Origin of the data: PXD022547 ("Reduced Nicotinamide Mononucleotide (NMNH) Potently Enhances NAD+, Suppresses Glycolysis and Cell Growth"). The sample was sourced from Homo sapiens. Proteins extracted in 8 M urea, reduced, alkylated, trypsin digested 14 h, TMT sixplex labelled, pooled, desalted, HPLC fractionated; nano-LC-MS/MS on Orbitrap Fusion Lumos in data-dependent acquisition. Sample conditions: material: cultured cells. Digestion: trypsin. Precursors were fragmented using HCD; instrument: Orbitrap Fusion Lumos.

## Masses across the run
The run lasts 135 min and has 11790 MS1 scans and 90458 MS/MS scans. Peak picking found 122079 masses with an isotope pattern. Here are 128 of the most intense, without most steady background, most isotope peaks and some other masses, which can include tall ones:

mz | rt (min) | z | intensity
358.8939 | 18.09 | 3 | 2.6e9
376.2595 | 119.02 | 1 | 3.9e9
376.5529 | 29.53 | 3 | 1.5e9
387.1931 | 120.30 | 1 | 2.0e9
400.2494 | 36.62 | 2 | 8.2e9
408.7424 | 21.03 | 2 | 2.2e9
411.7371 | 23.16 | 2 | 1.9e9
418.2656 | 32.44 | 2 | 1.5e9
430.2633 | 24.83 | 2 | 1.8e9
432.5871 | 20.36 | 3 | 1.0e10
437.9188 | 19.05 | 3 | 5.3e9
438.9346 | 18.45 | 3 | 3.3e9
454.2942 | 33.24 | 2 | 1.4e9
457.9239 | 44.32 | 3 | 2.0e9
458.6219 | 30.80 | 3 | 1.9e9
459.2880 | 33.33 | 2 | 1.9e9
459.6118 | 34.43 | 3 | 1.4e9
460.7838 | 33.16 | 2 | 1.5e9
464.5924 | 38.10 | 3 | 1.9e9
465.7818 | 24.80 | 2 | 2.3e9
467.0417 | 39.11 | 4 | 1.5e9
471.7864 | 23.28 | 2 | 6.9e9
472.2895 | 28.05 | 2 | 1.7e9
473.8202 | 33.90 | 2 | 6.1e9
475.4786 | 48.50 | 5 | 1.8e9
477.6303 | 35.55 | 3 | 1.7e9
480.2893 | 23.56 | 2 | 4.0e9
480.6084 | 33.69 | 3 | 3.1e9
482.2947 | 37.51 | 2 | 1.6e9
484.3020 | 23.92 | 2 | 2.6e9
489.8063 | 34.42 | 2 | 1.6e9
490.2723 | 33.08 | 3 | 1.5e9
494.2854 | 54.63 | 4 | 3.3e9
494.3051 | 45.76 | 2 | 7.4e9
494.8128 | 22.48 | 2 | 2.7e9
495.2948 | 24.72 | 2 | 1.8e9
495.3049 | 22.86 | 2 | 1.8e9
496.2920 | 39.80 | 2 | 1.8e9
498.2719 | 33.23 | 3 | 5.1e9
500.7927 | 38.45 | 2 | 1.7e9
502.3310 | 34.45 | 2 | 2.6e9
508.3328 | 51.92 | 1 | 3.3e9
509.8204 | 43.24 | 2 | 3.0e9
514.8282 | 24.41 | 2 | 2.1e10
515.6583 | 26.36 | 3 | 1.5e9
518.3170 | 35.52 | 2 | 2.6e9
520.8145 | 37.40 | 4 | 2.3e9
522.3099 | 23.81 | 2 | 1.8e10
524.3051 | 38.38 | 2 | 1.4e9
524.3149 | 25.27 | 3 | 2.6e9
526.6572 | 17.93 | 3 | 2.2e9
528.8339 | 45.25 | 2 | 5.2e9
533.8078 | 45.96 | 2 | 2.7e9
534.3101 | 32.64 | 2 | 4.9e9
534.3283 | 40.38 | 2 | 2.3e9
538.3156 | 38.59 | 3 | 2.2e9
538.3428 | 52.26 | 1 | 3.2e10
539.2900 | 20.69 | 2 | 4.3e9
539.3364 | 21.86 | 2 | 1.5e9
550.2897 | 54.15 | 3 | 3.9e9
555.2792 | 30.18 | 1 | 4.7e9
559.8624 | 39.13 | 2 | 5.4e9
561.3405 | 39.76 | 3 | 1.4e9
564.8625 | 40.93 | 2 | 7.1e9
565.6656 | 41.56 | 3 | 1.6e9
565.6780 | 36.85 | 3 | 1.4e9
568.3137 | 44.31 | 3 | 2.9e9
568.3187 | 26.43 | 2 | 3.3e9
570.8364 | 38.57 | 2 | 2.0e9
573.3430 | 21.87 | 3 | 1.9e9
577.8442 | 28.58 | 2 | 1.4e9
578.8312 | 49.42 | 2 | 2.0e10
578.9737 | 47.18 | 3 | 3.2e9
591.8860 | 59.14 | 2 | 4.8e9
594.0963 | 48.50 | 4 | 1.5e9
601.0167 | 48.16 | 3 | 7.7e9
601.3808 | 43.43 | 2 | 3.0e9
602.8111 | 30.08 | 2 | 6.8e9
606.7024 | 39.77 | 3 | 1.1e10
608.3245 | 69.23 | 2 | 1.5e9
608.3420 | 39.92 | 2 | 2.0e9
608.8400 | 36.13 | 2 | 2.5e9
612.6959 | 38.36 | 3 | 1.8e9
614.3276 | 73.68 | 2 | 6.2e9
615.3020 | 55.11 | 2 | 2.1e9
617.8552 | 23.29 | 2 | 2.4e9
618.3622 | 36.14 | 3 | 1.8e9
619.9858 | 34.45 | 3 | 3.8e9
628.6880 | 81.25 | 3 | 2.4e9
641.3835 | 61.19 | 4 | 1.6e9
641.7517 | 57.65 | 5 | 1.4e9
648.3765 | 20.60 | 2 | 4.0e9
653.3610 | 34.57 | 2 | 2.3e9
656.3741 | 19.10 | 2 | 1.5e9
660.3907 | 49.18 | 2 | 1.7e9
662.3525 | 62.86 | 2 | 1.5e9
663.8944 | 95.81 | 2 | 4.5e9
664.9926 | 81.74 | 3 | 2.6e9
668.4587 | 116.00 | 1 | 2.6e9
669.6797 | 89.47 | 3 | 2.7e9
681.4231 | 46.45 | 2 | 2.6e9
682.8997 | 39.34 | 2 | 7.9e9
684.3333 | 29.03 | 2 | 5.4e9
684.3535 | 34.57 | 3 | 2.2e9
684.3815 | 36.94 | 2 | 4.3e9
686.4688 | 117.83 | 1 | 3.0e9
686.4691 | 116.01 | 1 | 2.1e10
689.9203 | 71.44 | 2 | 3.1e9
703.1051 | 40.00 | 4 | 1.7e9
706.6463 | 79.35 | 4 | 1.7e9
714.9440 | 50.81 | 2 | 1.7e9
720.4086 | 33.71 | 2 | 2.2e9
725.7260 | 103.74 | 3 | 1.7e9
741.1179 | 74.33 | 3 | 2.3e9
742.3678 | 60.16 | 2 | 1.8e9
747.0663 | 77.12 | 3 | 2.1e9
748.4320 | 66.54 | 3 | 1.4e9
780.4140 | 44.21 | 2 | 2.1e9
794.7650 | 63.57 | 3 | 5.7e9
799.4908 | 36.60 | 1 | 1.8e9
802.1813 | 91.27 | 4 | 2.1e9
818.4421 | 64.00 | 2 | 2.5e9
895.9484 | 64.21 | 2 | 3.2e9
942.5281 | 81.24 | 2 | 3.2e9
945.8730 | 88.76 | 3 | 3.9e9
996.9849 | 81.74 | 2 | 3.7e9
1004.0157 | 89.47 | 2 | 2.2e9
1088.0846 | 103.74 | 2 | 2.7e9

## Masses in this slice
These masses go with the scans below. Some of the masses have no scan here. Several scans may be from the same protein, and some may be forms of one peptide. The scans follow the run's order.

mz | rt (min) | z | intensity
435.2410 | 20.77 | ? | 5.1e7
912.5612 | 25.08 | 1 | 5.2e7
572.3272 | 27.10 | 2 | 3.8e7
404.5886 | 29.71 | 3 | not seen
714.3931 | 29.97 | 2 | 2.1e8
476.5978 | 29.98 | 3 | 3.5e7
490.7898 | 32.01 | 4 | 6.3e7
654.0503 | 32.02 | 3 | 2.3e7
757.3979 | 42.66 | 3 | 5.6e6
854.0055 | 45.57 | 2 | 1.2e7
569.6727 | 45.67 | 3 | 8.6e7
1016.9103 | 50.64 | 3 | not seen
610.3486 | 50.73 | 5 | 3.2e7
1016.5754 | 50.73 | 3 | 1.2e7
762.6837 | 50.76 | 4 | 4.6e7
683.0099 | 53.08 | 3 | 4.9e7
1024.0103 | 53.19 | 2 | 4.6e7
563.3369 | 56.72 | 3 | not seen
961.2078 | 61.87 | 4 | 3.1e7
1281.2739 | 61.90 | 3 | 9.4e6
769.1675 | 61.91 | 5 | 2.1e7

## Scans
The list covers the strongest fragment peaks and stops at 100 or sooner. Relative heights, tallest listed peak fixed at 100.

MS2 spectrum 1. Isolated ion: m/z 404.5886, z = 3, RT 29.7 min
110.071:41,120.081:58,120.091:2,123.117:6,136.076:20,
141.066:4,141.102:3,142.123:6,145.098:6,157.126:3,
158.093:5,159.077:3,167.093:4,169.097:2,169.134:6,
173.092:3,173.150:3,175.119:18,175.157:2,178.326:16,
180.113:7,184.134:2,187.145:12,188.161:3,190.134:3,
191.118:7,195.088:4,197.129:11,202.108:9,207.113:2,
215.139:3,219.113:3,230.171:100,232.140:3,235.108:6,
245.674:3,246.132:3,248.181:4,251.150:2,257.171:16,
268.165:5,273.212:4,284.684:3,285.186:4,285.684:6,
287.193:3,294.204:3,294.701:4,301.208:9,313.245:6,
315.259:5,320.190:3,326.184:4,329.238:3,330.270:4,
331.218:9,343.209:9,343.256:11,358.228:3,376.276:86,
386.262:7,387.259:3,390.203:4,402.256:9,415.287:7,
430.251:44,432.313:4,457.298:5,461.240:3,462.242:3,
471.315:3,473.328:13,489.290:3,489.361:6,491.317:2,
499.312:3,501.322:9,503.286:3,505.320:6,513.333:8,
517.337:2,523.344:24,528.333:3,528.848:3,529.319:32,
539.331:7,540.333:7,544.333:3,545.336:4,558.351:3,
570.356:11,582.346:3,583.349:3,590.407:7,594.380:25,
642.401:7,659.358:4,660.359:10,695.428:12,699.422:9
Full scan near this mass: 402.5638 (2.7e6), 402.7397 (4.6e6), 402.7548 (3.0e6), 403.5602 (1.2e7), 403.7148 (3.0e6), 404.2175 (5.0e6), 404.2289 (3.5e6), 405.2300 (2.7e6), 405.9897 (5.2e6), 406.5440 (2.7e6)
Ion assignments:
376.276  y1 +K(+229.16)
513.333  y2 +H
257.171  y2++
570.356  y3 +G
285.684  y3++
301.208  b1 +(+229.16)-A
430.251  b2 +E
529.319  b3 +V
642.401  b4 +L
699.422  b5 +G
273.212  a1
402.256  a2
501.322  a3
110.071  imm H
230.171  tag ion
Best match: (+229.16)-AEVLGHK(+229.16) - very likely
From: Septin-9 (SEPTIN9, Q9UHD8)

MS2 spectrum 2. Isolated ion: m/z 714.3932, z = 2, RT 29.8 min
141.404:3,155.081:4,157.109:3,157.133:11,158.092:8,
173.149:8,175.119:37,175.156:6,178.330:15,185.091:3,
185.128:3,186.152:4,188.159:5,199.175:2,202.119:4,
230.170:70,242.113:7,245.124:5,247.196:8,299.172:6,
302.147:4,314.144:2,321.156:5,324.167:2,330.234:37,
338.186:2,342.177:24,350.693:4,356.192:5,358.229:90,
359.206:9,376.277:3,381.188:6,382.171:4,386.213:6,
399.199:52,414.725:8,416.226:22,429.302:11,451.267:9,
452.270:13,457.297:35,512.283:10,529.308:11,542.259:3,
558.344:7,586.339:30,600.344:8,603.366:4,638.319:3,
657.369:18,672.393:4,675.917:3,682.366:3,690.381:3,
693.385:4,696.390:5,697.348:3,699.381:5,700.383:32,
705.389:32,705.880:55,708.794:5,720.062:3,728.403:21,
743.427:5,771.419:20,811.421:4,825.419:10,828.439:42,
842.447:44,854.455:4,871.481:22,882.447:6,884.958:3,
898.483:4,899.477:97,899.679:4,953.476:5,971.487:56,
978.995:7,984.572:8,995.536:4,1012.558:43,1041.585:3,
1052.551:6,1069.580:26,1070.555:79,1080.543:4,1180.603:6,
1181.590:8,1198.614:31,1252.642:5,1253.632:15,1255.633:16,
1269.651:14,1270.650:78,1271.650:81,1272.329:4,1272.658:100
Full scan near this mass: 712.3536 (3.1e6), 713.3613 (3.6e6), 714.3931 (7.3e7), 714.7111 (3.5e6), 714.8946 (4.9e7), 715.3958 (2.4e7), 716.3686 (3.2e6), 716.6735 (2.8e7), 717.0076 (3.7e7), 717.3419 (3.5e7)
Ion assignments:
175.119  y1 +R
359.206  y3 +PS
416.226  y4 +G
529.308  y5 +I
600.344  y6 +A
657.369  y7 +G
728.403  y8 +A
842.447  y9 +N
971.487  y10 +E
1070.555  y11 +V
358.229  b1 +(+229.16)-Q
457.297  b2 +V
586.339  b3 +E
700.383  b4 +N
771.419  b5 +A
828.439  b6 +G
899.477  b7 +A
1012.558  b8 +I
1069.580  b9 +G
157.109  y1-H2O
158.092  y1-NH3
245.124  y2-NH3
342.177  y3-NH3
399.199  y4-NH3
512.283  y5-NH3
356.192  y8-NH3++
825.419  y9-NH3
953.476  y10-H2O
682.366  b4-H2O
811.421  b6-NH3
882.447  b7-NH3
995.536  b8-NH3
1052.551  b9-NH3
330.234  a1
429.302  a2
558.344  a3
743.427  a5
871.481  a7
984.572  a8
1041.585  a9
705.389  p-H2O++
705.880  p-NH3++
155.081  internal-GP
157.133  internal-AI-CO
185.091  internal-PS
185.128  internal-AI
242.113  internal-GPS
299.172  internal-GAIG
314.144  internal-NAGA
230.170  tag ion
Best match: (+229.16)-QVENAGAIGPSR - near certain
From: Septin-9 (SEPTIN9, Q9UHD8)

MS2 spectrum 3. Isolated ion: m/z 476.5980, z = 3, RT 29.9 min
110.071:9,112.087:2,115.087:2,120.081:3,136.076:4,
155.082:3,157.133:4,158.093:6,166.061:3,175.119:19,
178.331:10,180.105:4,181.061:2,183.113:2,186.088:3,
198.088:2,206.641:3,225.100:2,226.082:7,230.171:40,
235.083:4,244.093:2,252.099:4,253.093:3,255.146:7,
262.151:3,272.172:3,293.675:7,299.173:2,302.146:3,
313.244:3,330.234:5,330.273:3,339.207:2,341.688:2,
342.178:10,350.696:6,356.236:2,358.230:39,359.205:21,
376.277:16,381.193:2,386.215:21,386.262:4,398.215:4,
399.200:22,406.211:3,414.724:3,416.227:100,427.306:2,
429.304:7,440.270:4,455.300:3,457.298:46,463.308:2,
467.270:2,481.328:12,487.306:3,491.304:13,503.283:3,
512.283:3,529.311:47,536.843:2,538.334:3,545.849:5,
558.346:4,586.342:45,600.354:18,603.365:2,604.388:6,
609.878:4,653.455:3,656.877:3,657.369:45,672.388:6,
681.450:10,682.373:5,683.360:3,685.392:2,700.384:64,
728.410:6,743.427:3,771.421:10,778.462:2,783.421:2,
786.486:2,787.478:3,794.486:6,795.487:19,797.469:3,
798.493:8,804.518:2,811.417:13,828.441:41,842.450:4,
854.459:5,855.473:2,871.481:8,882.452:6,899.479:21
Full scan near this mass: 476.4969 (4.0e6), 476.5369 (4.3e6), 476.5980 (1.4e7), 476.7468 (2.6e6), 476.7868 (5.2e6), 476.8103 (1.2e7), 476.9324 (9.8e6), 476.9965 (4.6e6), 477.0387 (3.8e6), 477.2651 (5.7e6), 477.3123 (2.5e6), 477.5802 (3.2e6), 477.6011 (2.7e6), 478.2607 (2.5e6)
Same neutral mass as scan 2, at another charge and at about the same time. Shared peaks include that scan's b7, y1, y3, y4, y5, y7, y8 and y9.
Ion assignments:
175.119  y1 +R
262.151  y2 +S
359.205  y3 +P
180.105  y3++
416.227  y4 +G
529.311  y5 +I
657.369  y7 +GA
728.410  y8 +A
842.450  y9 +N
358.230  b1 +(+229.16)-Q
457.298  b2 +V
586.342  b3 +E
700.384  b4 +N
771.421  b5 +A
828.441  b6 +G
899.479  b7 +A
158.093  y1-NH3
342.178  y3-NH3
398.215  y4-H2O
399.200  y4-NH3
512.283  y5-NH3
440.270  b2-NH3
682.373  b4-H2O
683.360  b4-NH3
811.417  b6-NH3
882.452  b7-NH3
330.234  a1
429.304  a2
558.346  a3
672.388  a4
743.427  a5
871.481  a7
155.082  internal-GP
186.088  internal-NA
226.082  internal-EN-H2O
244.093  internal-EN
299.173  internal-GAIG
112.087  imm R-NH3
230.171  tag ion
Best match: (+229.16)-QVENAGAIGPSR - near certain
From: Septin-9 (SEPTIN9, Q9UHD8)

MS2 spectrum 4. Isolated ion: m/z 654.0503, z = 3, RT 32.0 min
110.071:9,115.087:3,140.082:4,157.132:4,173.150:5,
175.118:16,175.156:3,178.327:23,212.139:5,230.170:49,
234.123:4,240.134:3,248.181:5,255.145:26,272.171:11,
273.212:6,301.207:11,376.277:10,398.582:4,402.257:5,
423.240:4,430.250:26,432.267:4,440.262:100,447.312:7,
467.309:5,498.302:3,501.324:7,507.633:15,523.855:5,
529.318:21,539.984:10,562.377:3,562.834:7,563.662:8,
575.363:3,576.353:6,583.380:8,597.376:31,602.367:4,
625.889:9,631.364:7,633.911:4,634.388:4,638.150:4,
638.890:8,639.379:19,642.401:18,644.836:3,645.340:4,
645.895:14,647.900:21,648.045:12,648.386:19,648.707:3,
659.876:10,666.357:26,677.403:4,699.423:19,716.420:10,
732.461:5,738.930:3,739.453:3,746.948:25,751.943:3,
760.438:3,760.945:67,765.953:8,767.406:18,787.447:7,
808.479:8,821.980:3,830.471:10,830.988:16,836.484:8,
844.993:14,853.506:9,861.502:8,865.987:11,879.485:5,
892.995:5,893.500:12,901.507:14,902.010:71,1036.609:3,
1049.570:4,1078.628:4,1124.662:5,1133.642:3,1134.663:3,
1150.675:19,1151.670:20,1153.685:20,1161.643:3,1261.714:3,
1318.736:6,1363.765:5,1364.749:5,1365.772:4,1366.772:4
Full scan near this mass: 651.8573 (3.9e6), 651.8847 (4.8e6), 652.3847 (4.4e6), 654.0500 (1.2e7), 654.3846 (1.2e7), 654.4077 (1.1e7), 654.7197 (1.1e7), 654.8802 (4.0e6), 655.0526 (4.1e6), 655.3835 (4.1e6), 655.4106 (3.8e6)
Against scan 1, this peptide measures about 748.39 Da heavier. Shared peaks include that scan's b1, b2, b3, b4 and b5. Shifted by that mass, divided by the ion's charge: scan 1's y1 to 1124.662 (y8 here), y2 to 1261.714 (y9 here), y2++ to 631.364 (y9++ here), y3 to 1318.736 (y10 here), y3++ to 659.876 (y10++ here).
Ion assignments:
175.118  y1 +R
272.171  y2 +P
440.262  y4 +PA
666.357  y6 +PE
767.406  y7 +T
1124.662  y8 +K(+229.16)
562.834  y8++
1261.714  y9 +H
631.364  y9++
1318.736  y10 +G
659.876  y10++
716.420  y11++ +L
765.953  y12++ +V
830.471  y13++ +E
301.207  b1 +(+229.16)-A
430.250  b2 +E
529.318  b3 +V
642.401  b4 +L
699.423  b5 +G
836.484  b6 +H
597.376  b7++ +K(+229.16)
647.900  b8++ +T
760.945  b10++ +PE
844.993  b12++ +PA
255.145  y2-NH3
423.240  y4-NH3
638.890  b8-H2O++
639.379  b8-NH3++
751.943  b10-H2O++
273.212  a1
402.257  a2
501.324  a3
648.045  p-H2O+++
110.071  imm H
230.170  tag ion
Best match: (+229.16)-AEVLGHK(+229.16)TPEPAPR - near certain
From: Septin-9 (SEPTIN9, Q9UHD8)

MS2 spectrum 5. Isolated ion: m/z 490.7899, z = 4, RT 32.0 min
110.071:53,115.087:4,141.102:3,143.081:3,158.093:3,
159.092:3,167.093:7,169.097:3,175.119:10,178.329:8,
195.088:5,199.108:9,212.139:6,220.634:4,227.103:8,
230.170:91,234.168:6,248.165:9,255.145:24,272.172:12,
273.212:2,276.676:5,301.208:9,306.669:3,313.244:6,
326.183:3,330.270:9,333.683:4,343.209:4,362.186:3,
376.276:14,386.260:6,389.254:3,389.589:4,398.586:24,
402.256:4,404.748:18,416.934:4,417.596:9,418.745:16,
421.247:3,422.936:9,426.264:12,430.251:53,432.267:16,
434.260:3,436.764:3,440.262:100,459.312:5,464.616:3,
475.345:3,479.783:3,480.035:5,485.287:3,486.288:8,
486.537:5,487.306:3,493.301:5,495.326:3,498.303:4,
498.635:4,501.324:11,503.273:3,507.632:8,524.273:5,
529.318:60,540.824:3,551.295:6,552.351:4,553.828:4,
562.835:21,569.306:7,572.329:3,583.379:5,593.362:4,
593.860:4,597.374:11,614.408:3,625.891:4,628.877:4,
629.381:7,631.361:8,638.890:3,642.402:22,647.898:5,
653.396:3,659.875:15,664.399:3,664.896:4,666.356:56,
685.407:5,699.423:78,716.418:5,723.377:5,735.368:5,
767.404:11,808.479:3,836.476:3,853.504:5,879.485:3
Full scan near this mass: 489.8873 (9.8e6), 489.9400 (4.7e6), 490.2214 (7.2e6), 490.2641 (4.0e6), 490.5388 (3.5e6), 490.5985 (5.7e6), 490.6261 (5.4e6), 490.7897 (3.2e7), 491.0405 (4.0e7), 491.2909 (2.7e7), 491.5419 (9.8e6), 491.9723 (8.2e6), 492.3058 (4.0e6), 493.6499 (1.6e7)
Same neutral mass as scan 4, in a different charge state and at about the same time. Recurring here: scan 4's y2, y4, y6, y7, y8++, y9++, y10++ and y11++.
Ion assignments:
175.119  y1 +R
272.172  y2 +P
343.209  y3 +A
440.262  y4 +P
220.634  y4++
569.306  y5 +E
666.356  y6 +P
333.683  y6++
767.404  y7 +T
562.835  y8++ +K(+229.16)
631.361  y9++ +H
421.247  y9+++
659.875  y10++ +G
716.418  y11++ +L
301.208  b1 +(+229.16)-A
430.251  b2 +E
529.318  b3 +V
642.402  b4 +L
699.423  b5 +G
836.476  b6 +H
418.745  b6++
597.374  b7++ +K(+229.16)
398.586  b7+++
647.898  b8++ +T
432.267  b8+++
464.616  b9+++ +P
507.632  b10+++ +E
158.093  y1-NH3
255.145  y2-NH3
326.183  y3-NH3
551.295  y5-H2O
553.828  y8-H2O++
638.890  b8-H2O++
273.212  a1
402.256  a2
501.324  a3
614.408  a4
486.288  p-H2O++++
486.537  p-NH3++++
141.102  internal-PA-CO
167.093  internal-GH-CO
169.097  internal-PA
195.088  internal-GH
199.108  internal-TP
227.103  internal-PE
459.312  internal-K(+229.16)T
495.326  internal-HK(+229.16)
653.396  internal-GHK(+229.16)T
685.407  internal-K(+229.16)TPE
110.071  imm H
230.170  tag ion
Best match: (+229.16)-AEVLGHK(+229.16)TPEPAPR - near certain
From: Septin-9 (SEPTIN9, Q9UHD8)

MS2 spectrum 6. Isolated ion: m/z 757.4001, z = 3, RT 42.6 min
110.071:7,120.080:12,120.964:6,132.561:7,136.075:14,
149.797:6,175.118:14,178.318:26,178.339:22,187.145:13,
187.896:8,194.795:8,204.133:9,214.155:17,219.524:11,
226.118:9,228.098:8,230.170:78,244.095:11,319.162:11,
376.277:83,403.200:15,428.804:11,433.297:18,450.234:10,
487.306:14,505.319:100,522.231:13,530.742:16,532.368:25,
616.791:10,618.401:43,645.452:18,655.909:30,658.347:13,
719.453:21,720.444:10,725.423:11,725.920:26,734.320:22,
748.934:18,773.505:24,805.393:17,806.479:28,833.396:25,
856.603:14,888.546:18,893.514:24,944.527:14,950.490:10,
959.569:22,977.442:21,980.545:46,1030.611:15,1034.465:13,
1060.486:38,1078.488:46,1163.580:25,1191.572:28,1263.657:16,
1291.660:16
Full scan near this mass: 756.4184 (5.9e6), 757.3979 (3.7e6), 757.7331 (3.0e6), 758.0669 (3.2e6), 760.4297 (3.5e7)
Ion assignments:
376.277  y1 +K(+229.16)
505.319  y2 +E
618.401  y3 +L
719.453  y4 +T
806.479  y5 +S
893.514  y6 +S
980.545  y7 +S
734.320  b6
833.396  b7 +V
977.442  b9 +SG
1078.488  b10 +T
1191.572  b11 +L
487.306  y2-H2O
1060.486  b10-H2O
530.742  b10-H2O++
805.393  a7
1163.580  a11
136.075  imm Y
230.170  tag ion
Best match: YNRDANVSGTLVSSSTLEK(+229.16) - near certain
From: PRKC apoptosis WT1 regulator protein (PAWR, Q96IZ0)

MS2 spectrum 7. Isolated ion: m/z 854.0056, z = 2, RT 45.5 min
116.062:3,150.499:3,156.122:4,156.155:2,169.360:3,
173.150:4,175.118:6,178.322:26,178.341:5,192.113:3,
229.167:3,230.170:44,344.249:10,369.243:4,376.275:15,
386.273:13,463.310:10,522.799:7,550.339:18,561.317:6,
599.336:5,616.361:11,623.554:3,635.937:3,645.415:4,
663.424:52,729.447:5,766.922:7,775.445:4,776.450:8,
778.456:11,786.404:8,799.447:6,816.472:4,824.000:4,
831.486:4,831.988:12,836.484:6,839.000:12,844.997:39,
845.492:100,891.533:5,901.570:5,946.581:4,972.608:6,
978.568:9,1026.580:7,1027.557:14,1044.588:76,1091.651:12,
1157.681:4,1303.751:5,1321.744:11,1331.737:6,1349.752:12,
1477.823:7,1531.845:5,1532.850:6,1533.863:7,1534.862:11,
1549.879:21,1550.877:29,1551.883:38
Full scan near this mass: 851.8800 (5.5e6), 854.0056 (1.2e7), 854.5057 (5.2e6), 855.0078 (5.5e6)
Ion assignments:
376.275  y1 +K(+229.16)
463.310  y2 +S
550.339  y3 +S
663.424  y4 +I
778.456  y5 +D
891.533  y6 +I
978.568  y7 +S
1091.651  y8 +L
1321.744  y10 +TE
386.273  b1 +(+229.16)-R
616.361  b3 +TE
729.447  b4 +L
816.472  b5 +S
1044.588  b7 +ID
522.799  b7++
1157.681  b8 +I
1331.737  b10 +SS
645.415  y4-H2O
599.336  b3-NH3
799.447  b5-NH3
1026.580  b7-H2O
1027.557  b7-NH3
1303.751  a10
844.997  p-H2O++
845.492  p-NH3++
230.170  tag ion
Best match: (+229.16)-RTELSIDISSK(+229.16) - near certain
From: Septin-9 (SEPTIN9, Q9UHD8)

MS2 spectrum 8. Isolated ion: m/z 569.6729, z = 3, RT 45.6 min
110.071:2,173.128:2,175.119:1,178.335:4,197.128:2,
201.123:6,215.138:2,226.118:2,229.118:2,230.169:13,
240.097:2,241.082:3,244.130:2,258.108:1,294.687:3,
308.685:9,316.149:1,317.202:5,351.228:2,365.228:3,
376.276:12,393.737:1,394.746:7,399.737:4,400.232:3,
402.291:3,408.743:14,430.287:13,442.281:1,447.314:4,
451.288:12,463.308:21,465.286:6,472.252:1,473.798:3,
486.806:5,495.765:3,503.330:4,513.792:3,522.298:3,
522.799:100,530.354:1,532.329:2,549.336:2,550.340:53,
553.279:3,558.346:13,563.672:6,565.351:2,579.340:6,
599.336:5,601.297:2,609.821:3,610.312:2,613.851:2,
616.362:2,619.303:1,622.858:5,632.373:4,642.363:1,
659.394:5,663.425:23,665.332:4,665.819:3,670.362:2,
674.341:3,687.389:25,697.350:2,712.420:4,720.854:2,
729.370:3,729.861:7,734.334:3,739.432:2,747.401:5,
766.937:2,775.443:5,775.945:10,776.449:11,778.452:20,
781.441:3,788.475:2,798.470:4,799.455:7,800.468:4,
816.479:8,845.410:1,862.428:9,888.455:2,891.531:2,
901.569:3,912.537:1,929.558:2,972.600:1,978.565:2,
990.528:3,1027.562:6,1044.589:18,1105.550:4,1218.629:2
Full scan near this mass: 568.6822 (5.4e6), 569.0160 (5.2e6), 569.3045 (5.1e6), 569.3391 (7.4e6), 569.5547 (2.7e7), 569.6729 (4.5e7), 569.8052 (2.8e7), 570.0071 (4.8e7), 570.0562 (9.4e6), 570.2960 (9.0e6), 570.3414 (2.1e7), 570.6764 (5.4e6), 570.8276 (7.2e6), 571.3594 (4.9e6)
The same neutral mass as scan 7, at another charge and at about the same time. Recurring here: scan 7's b7++, y1, y2, y3, y4, y5, y6 and y7.
Ion assignments:
376.276  y1 +K(+229.16)
463.308  y2 +S
550.340  y3 +S
663.425  y4 +I
778.452  y5 +D
891.531  y6 +I
978.565  y7 +S
616.362  b3 +(+229.16)-RTE
308.685  b3++
365.228  b4++ +L
816.479  b5 +S
408.743  b5++
929.558  b6 +I
465.286  b6++
1044.589  b7 +D
522.799  b7++
579.340  b8++ +I
622.858  b9++ +S
532.329  y3-H2O
599.336  b3-NH3
712.420  b4-NH3
798.470  b5-H2O
799.455  b5-NH3
399.737  b5-H2O++
400.232  b5-NH3++
912.537  b6-NH3
1027.562  b7-NH3
513.792  b7-H2O++
613.851  b9-H2O++
901.569  a6
563.672  p-H2O+++
173.128  internal-LS-CO
201.123  internal-LS
229.118  internal-ID
316.149  internal-SID
230.169  tag ion
Best match: (+229.16)-RTELSIDISSK(+229.16) - near certain
From: Septin-9 (SEPTIN9, Q9UHD8)

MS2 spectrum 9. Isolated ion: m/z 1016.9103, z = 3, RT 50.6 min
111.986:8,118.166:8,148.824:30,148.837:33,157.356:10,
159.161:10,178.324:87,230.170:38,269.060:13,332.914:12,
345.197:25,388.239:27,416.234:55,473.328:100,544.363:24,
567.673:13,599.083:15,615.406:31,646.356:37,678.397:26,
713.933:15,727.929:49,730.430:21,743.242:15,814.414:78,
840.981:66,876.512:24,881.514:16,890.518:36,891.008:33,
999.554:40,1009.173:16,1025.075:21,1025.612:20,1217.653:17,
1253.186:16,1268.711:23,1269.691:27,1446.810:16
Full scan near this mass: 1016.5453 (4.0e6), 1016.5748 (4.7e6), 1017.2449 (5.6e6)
Ion assignments:
473.328  y2 +PK(+229.16)
544.363  y3 +A
615.406  y4 +A
730.430  y5 +D
416.234  y6++ +T
999.554  y8 +PA
1268.711  y11 +PTA
1025.612  y16++
646.356  b3 +(+229.16)-RME
678.397  b8++
727.929  b9++ +V
840.981  b11++ +PE
890.518  b12++ +V
1025.075  b15++ +PTA
881.514  b12-H2O++
230.170  tag ion
Best match: (+229.16)-RMEPPASK(+229.16)VPEVPTAPATDAAPK(+229.16) isolated at M+1 - near certain
From: Septin-9 (SEPTIN9, Q9UHD8)

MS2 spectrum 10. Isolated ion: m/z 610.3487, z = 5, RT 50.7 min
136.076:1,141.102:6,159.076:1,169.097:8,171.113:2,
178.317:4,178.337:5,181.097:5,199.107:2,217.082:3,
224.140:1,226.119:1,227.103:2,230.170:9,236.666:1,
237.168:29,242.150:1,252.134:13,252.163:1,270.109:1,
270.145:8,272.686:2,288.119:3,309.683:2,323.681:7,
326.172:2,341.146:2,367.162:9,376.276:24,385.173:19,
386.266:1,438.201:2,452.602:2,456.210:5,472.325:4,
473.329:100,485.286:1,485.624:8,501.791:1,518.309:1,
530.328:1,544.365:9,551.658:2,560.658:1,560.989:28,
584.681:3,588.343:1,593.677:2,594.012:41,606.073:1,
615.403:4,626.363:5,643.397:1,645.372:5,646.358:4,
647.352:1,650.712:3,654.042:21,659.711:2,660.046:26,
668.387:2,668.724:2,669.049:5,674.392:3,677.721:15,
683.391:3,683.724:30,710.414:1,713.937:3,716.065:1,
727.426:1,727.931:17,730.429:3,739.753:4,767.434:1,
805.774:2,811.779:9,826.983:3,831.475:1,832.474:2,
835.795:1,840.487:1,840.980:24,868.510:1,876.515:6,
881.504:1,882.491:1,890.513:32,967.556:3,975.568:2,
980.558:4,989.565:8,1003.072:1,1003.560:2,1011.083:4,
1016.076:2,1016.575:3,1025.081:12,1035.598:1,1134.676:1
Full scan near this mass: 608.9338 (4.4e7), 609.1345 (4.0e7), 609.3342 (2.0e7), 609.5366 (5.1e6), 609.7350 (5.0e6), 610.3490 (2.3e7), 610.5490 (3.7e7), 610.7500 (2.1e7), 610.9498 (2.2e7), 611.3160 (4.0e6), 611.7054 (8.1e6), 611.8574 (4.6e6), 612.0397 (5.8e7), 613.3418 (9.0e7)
Ion assignments:
376.276  y1 +K(+229.16)
473.329  y2 +P
237.168  y2++
544.365  y3 +A
272.686  y3++
615.403  y4 +A
730.429  y5 +D
831.475  y6 +T
646.358  b3 +(+229.16)-RME
323.681  b3++
452.602  b8+++
727.931  b9++ +V
485.624  b9+++
840.980  b11++ +PE
560.989  b11+++
890.513  b12++ +V
594.012  b12+++
626.363  b13+++ +P
989.565  b14++ +T
660.046  b14+++
1025.081  b15++ +A
683.724  b15+++
739.753  b17+++ +PA
811.779  b19+++ +TD
832.474  b11-NH3++
881.504  b12-H2O++
980.558  b14-H2O++
1016.076  b15-H2O++
1016.575  b15-NH3++
141.102  internal-PA-CO
159.076  internal-AS
169.097  internal-PA
171.113  internal-PT-CO
181.097  internal-PT-H2O
199.107  internal-PT
217.082  internal-TD
227.103  internal-EP
252.134  internal-PTA-H2O
270.109  internal-ATD-H2O
270.145  internal-PTA
288.119  internal-ATD
326.172  internal-VPE
385.173  internal-PATD
456.210  internal-PATDA
230.170  tag ion
Best match: (+229.16)-RMEPPASK(+229.16)VPEVPTAPATDAAPK(+229.16) - near certain
From: Septin-9 (SEPTIN9, Q9UHD8)

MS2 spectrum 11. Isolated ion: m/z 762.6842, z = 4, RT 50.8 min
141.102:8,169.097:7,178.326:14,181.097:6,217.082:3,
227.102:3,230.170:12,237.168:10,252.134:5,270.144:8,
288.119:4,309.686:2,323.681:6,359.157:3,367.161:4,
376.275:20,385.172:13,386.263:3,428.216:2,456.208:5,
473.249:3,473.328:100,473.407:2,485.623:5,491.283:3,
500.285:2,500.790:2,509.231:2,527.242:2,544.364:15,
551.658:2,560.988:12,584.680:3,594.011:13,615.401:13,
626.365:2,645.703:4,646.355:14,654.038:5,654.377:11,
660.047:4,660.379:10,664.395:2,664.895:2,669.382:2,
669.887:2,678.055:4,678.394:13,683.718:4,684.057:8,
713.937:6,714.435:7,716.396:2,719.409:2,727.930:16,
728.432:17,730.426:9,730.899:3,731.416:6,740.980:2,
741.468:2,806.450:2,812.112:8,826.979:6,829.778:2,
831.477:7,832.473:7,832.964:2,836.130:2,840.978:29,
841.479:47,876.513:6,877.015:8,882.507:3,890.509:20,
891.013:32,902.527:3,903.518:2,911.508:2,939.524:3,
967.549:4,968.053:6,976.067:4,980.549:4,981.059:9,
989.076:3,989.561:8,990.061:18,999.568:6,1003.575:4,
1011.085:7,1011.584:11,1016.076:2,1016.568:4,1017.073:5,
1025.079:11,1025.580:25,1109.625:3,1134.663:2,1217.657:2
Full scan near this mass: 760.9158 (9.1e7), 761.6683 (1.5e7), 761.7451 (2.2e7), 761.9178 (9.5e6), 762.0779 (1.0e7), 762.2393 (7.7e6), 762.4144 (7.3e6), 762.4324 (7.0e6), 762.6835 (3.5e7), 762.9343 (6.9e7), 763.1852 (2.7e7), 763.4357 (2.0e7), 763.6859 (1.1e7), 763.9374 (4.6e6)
The same neutral mass as scan 10, at another charge and at about the same time. The peaks in common include scan 10's b15+++, y1, y2, y2++, y3, y4, y5 and y6.
Ion assignments:
376.275  y1 +K(+229.16)
473.328  y2 +P
237.168  y2++
544.364  y3 +A
615.401  y4 +A
730.426  y5 +D
831.477  y6 +T
999.568  y8 +PA
500.285  y8++
646.355  b3 +(+229.16)-RME
323.681  b3++
678.394  b8++
727.930  b9++ +V
485.623  b9+++
840.978  b11++ +PE
560.988  b11+++
890.509  b12++ +V
594.011  b12+++
626.365  b13+++ +P
989.561  b14++ +T
660.047  b14+++
1025.079  b15++ +A
683.718  b15+++
491.283  y8-H2O++
669.887  b8-NH3++
719.409  b9-NH3++
832.473  b11-NH3++
980.549  b14-H2O++
981.059  b14-NH3++
1016.076  b15-H2O++
1016.568  b15-NH3++
141.102  internal-PA-CO
169.097  internal-PA
217.082  internal-TD
227.102  internal-EP
252.134  internal-PTA-H2O
270.144  internal-PTA
288.119  internal-ATD
359.157  internal-ATDA
385.172  internal-PATD
456.208  internal-PATDA
527.242  internal-PATDAA
230.170  tag ion
500.790  y8++ isotope
684.057  b15+++ isotope
728.432  b9++ isotope
841.479  b11++ isotope
891.013  b12++ isotope
990.061  b14++ isotope
1017.073  b15-NH3++ isotope
1025.580  b15++ isotope
Best match: (+229.16)-RMEPPASK(+229.16)VPEVPTAPATDAAPK(+229.16) - near certain
From: Septin-9 (SEPTIN9, Q9UHD8)

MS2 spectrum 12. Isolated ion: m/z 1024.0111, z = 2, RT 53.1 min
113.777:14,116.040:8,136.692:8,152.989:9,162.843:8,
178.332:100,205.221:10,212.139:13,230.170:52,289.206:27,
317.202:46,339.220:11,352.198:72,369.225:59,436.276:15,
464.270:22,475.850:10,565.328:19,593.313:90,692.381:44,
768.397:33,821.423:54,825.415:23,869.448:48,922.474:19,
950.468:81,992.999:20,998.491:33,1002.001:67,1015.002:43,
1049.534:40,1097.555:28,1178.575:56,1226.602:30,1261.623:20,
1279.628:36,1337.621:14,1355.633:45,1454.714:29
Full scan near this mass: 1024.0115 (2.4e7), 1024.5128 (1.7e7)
Ion assignments:
369.225  y3 +PPR
768.397  y7
869.448  y8 +T
998.491  y9 +E
1097.555  y10 +V
1226.602  y11 +E
1355.633  y12 +E
1454.714  y13 +V
317.202  b1 +(+229.16)-S
464.270  b2 +F
593.313  b3 +E
692.381  b4 +V
821.423  b5 +E
950.468  b6 +E
1049.534  b7 +V
1178.575  b8 +E
1279.628  b9 +T
352.198  y3-NH3
1337.621  y12-H2O
1261.623  b9-H2O
289.206  a1
436.276  a2
922.474  a6
1015.002  p-H2O++
230.170  tag ion
Best match: (+229.16)-SFEVEEVETPNSTPPR - near certain
From: Septin-9 (SEPTIN9, Q9UHD8)

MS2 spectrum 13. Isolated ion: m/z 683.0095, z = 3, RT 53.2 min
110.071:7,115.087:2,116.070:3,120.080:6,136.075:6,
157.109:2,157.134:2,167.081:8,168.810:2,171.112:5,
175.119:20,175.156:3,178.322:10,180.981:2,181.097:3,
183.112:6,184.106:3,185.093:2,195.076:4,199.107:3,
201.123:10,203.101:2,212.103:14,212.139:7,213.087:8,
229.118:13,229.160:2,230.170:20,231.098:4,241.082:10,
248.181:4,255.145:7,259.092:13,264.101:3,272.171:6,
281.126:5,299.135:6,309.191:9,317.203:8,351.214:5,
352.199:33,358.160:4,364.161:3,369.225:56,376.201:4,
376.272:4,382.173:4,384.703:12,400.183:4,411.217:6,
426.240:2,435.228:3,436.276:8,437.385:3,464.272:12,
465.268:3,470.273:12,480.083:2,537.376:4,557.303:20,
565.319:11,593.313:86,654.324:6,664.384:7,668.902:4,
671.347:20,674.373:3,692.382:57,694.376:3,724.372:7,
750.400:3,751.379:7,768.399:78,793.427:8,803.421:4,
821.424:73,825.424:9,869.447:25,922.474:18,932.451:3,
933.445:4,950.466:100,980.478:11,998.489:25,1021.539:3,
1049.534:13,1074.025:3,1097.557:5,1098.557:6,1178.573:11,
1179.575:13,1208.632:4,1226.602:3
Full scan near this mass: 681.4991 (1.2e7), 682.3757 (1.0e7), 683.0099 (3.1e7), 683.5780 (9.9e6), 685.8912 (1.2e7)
Same neutral mass as scan 12, at another charge and at about the same time. Shared peaks include that scan's b7, b8, y3, y7, y8, y9, y10 and y11.
Ion assignments:
175.119  y1 +R
272.171  y2 +P
369.225  y3 +P
470.273  y4 +T
557.303  y5 +S
671.347  y6 +N
768.399  y7 +P
384.703  y7++
869.447  y8 +T
435.228  y8++
998.489  y9 +E
1097.557  y10 +V
1226.602  y11 +E
317.203  b1 +(+229.16)-S
464.272  b2 +F
593.313  b3 +E
692.382  b4 +V
821.424  b5 +E
950.466  b6 +E
1049.534  b7 +V
1178.573  b8 +E
157.109  y1-H2O
255.145  y2-NH3
351.214  y3-H2O
352.199  y3-NH3
654.324  y6-NH3
751.379  y7-NH3
980.478  y9-H2O
674.373  b4-H2O
932.451  b6-H2O
436.276  a2
565.319  a3
664.384  a4
793.427  a5
922.474  a6
1021.539  a7
171.112  internal-TP-CO
181.097  internal-TP-H2O
184.106  internal-PN-CO
199.107  internal-TP
201.123  internal-EV-CO
203.101  internal-ET-CO
212.103  internal-PN
213.087  internal-ET-H2O
229.118  internal-EV
231.098  internal-ET
241.082  internal-EE-H2O
259.092  internal-EE
281.126  internal-PNS-H2O
299.135  internal-PNS
358.160  internal-EVE
400.183  internal-TPNS
120.080  imm F
230.170  tag ion
1098.557  y10 isotope
1179.575  b8 isotope
Best match: (+229.16)-SFEVEEVETPNSTPPR - near certain
From: Septin-9 (SEPTIN9, Q9UHD8)

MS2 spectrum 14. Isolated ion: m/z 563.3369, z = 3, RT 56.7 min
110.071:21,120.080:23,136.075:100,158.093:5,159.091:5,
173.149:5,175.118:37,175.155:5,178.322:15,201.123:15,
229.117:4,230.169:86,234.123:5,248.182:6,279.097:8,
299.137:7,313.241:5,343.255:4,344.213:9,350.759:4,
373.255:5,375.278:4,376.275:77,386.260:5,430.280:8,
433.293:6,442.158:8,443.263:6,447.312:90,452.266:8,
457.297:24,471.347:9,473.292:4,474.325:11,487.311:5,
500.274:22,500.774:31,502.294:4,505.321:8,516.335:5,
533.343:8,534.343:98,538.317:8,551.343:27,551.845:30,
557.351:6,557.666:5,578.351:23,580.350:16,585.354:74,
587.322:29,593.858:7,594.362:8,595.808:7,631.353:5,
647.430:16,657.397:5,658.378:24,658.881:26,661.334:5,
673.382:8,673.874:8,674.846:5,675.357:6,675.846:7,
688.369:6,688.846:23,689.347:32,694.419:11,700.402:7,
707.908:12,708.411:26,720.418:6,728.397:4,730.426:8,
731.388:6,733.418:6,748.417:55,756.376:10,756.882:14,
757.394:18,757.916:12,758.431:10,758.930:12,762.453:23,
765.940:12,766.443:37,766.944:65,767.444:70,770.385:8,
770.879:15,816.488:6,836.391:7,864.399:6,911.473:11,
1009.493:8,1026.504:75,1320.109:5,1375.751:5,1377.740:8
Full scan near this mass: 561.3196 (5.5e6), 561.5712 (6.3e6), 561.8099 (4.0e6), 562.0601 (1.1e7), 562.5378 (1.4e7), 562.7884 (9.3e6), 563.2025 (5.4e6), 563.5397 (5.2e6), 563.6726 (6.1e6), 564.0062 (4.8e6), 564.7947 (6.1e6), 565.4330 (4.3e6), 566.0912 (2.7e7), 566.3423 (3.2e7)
Ion assignments:
175.118  y1 +R
373.255  y3 +VV
502.294  y4 +E
430.280  y5++ +K(+229.16)
551.343  y7++ +LE
673.382  y9++ +ED
343.255  b1 +(+229.16)-I
587.322  b3 +ED
700.402  b4 +L
593.858  b6++ +EK(+229.16)
658.378  b7++ +E
707.908  b8++ +V
158.093  y1-NH3
585.354  b6-NH3++
557.666  p-NH3+++
230.169  tag ion
551.845  y7++ isotope
594.362  b6++ isotope
658.881  b7++ isotope
Best match: (+229.16)-IEDLEK(+229.16)EVVR - very likely
From: PRKC apoptosis WT1 regulator protein (PAWR, Q96IZ0)

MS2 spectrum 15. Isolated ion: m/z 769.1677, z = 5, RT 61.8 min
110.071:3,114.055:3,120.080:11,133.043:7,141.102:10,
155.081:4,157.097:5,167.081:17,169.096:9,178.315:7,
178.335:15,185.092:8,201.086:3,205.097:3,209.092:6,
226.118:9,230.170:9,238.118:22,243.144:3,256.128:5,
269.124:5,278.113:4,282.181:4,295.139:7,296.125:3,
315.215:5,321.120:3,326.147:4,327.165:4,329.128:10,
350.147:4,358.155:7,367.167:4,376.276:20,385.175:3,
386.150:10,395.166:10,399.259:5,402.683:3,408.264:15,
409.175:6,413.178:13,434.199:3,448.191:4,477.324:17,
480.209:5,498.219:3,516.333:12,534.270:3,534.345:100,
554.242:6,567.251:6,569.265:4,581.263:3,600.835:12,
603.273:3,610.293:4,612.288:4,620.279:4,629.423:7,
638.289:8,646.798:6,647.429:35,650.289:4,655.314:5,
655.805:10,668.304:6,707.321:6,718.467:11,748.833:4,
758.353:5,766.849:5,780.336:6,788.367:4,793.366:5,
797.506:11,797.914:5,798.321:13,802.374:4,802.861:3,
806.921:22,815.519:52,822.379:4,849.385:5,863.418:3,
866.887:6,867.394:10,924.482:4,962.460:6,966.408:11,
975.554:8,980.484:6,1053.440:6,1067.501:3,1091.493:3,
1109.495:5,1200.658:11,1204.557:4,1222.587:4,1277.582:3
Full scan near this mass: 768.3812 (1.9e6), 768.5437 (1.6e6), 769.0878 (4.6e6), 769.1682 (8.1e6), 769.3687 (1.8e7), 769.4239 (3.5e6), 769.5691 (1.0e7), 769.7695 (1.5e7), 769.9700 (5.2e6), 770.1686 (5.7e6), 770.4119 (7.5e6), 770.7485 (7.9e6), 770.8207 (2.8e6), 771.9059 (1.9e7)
Ion assignments:
376.276  y1 +K(+229.16)
477.324  y2 +T
534.345  y3 +G
647.429  y4 +L
718.467  y5 +A
815.519  y6 +P
408.264  y6++
975.554  y7 +C(+57.02)
1200.658  y10 +PGA
600.835  y10++
806.921  y16++
114.055  b1 +(+42.01)-A
498.219  b5
569.265  b6 +A
1109.495  b11
516.333  y3-H2O
629.423  y4-H2O
315.215  y4-H2O++
797.506  y6-H2O
399.259  y6-H2O++
797.914  y16-H2O++
409.175  b4-H2O
480.209  b5-H2O
867.394  b9-H2O
1204.557  b12-H2O
603.273  b12-NH3++
646.798  b13-NH3++
141.102  internal-AP-CO
155.081  internal-PG
157.097  internal-PS-CO
167.081  internal-PS-H2O
169.096  internal-AP
185.092  internal-PS
201.086  internal-AE
205.097  internal-FG
226.118  internal-APG
238.118  internal-PSA-H2O
256.128  internal-PSA
269.124  internal-PGGG
282.181  internal-PAL
326.147  internal-PGGGG
327.165  internal-PSAA
329.128  internal-AC(+57.02)P
385.175  internal-EPSA
386.150  internal-PGAC(+57.02)
413.178  internal-PGGGGS
554.242  internal-PGAC(+57.02)PA
110.071  imm H
120.080  imm F
133.043  imm C(cam)
230.170  tag ion
Best match: (+42.01)-AEPSAATQSHSISSSSFGAEPSAPGGGGSPGAC(+57.02)PALGTK(+229.16) - very likely
From: Reticulon-3 (RTN3, O95197)

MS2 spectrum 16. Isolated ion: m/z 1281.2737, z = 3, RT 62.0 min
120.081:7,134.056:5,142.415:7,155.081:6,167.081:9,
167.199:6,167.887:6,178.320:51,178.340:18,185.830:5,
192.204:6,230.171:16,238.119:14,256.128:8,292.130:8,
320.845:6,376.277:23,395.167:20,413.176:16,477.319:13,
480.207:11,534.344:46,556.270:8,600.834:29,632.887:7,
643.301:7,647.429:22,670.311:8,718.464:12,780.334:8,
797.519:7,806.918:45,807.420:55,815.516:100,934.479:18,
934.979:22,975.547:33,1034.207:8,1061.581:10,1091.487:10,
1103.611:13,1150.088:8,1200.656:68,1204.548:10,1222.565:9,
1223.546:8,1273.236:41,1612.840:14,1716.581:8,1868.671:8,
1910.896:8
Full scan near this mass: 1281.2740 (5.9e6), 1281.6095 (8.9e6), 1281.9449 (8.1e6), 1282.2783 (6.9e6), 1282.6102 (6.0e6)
Same neutral mass as scan 15, at another charge and at about the same time. The peaks in common include that scan's y3, y4, y5, y6, y7, y10, y10++ and y16++.
Ion assignments:
376.277  y1 +K(+229.16)
477.319  y2 +T
534.344  y3 +G
647.429  y4 +L
718.464  y5 +A
815.516  y6 +P
975.547  y7 +C(+57.02)
1103.611  y9 +GA
1200.656  y10 +P
600.834  y10++
1612.840  y16
806.918  y16++
934.479  y19++ +PSA
1222.565  b12
480.207  b5-H2O
1204.548  b12-H2O
155.081  internal-PG
238.119  internal-PSA-H2O
256.128  internal-PSA
292.130  internal-SFG
413.176  internal-PGGGGS
556.270  internal-PSAATQ
120.081  imm F
230.171  tag ion
807.420  y16++ isotope
934.979  y19++ isotope
Best match: (+42.01)-AEPSAATQSHSISSSSFGAEPSAPGGGGSPGAC(+57.02)PALGTK(+229.16) - very likely
From: Reticulon-3 (RTN3, O95197)

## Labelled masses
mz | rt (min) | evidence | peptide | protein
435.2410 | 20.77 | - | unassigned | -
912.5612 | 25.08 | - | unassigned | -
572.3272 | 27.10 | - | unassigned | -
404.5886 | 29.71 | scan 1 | (+229.16)-AEVLGHK(+229.16) | SEPTIN9
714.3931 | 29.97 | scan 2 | (+229.16)-QVENAGAIGPSR | SEPTIN9
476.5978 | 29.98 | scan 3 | (+229.16)-QVENAGAIGPSR | SEPTIN9
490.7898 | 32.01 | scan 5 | (+229.16)-AEVLGHK(+229.16)TPEPAPR | SEPTIN9
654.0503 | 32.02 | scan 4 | (+229.16)-AEVLGHK(+229.16)TPEPAPR | SEPTIN9
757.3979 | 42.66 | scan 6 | YNRDANVSGTLVSSSTLEK(+229.16) | PAWR
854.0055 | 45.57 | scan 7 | (+229.16)-RTELSIDISSK(+229.16) | SEPTIN9
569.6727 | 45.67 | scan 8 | (+229.16)-RTELSIDISSK(+229.16) | SEPTIN9
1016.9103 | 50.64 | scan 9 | (+229.16)-RMEPPASK(+229.16)VPEVPTAPATDAAPK(+229.16) isolated at M+1 | SEPTIN9
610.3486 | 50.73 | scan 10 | (+229.16)-RMEPPASK(+229.16)VPEVPTAPATDAAPK(+229.16) | SEPTIN9
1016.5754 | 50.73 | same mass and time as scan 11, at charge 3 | (+229.16)-RMEPPASK(+229.16)VPEVPTAPATDAAPK(+229.16) | SEPTIN9
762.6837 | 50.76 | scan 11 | (+229.16)-RMEPPASK(+229.16)VPEVPTAPATDAAPK(+229.16) | SEPTIN9
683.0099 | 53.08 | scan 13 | (+229.16)-SFEVEEVETPNSTPPR | SEPTIN9
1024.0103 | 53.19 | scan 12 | (+229.16)-SFEVEEVETPNSTPPR | SEPTIN9
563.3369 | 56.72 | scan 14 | (+229.16)-IEDLEK(+229.16)EVVR | PAWR
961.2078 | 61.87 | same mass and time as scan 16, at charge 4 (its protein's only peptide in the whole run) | (+42.01)-AEPSAATQSHSISSSSFGAEPSAPGGGGSPGAC(+57.02)PALGTK(+229.16) | RTN3 (rests on one peptide)
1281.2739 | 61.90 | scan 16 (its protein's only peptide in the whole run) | (+42.01)-AEPSAATQSHSISSSSFGAEPSAPGGGGSPGAC(+57.02)PALGTK(+229.16) | RTN3 (rests on one peptide)
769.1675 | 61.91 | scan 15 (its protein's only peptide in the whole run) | (+42.01)-AEPSAATQSHSISSSSFGAEPSAPGGGGSPGAC(+57.02)PALGTK(+229.16) | RTN3 (rests on one peptide)

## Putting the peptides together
- Scans 1, 2, 3, 4, 5, 7, 8, 9, 10, 11, 12 and 13: 6 peptides of Septin-9 (SEPTIN9, Q9UHD8). These scans cover residues 30-45, 107-129, 135-148 and 164-186 of its 586 residues.
- Scans 6 and 14: 2 peptides of PRKC apoptosis WT1 regulator protein (PAWR, Q96IZ0). These scans cover residues 252-270 and 272-281 of its 340 residues.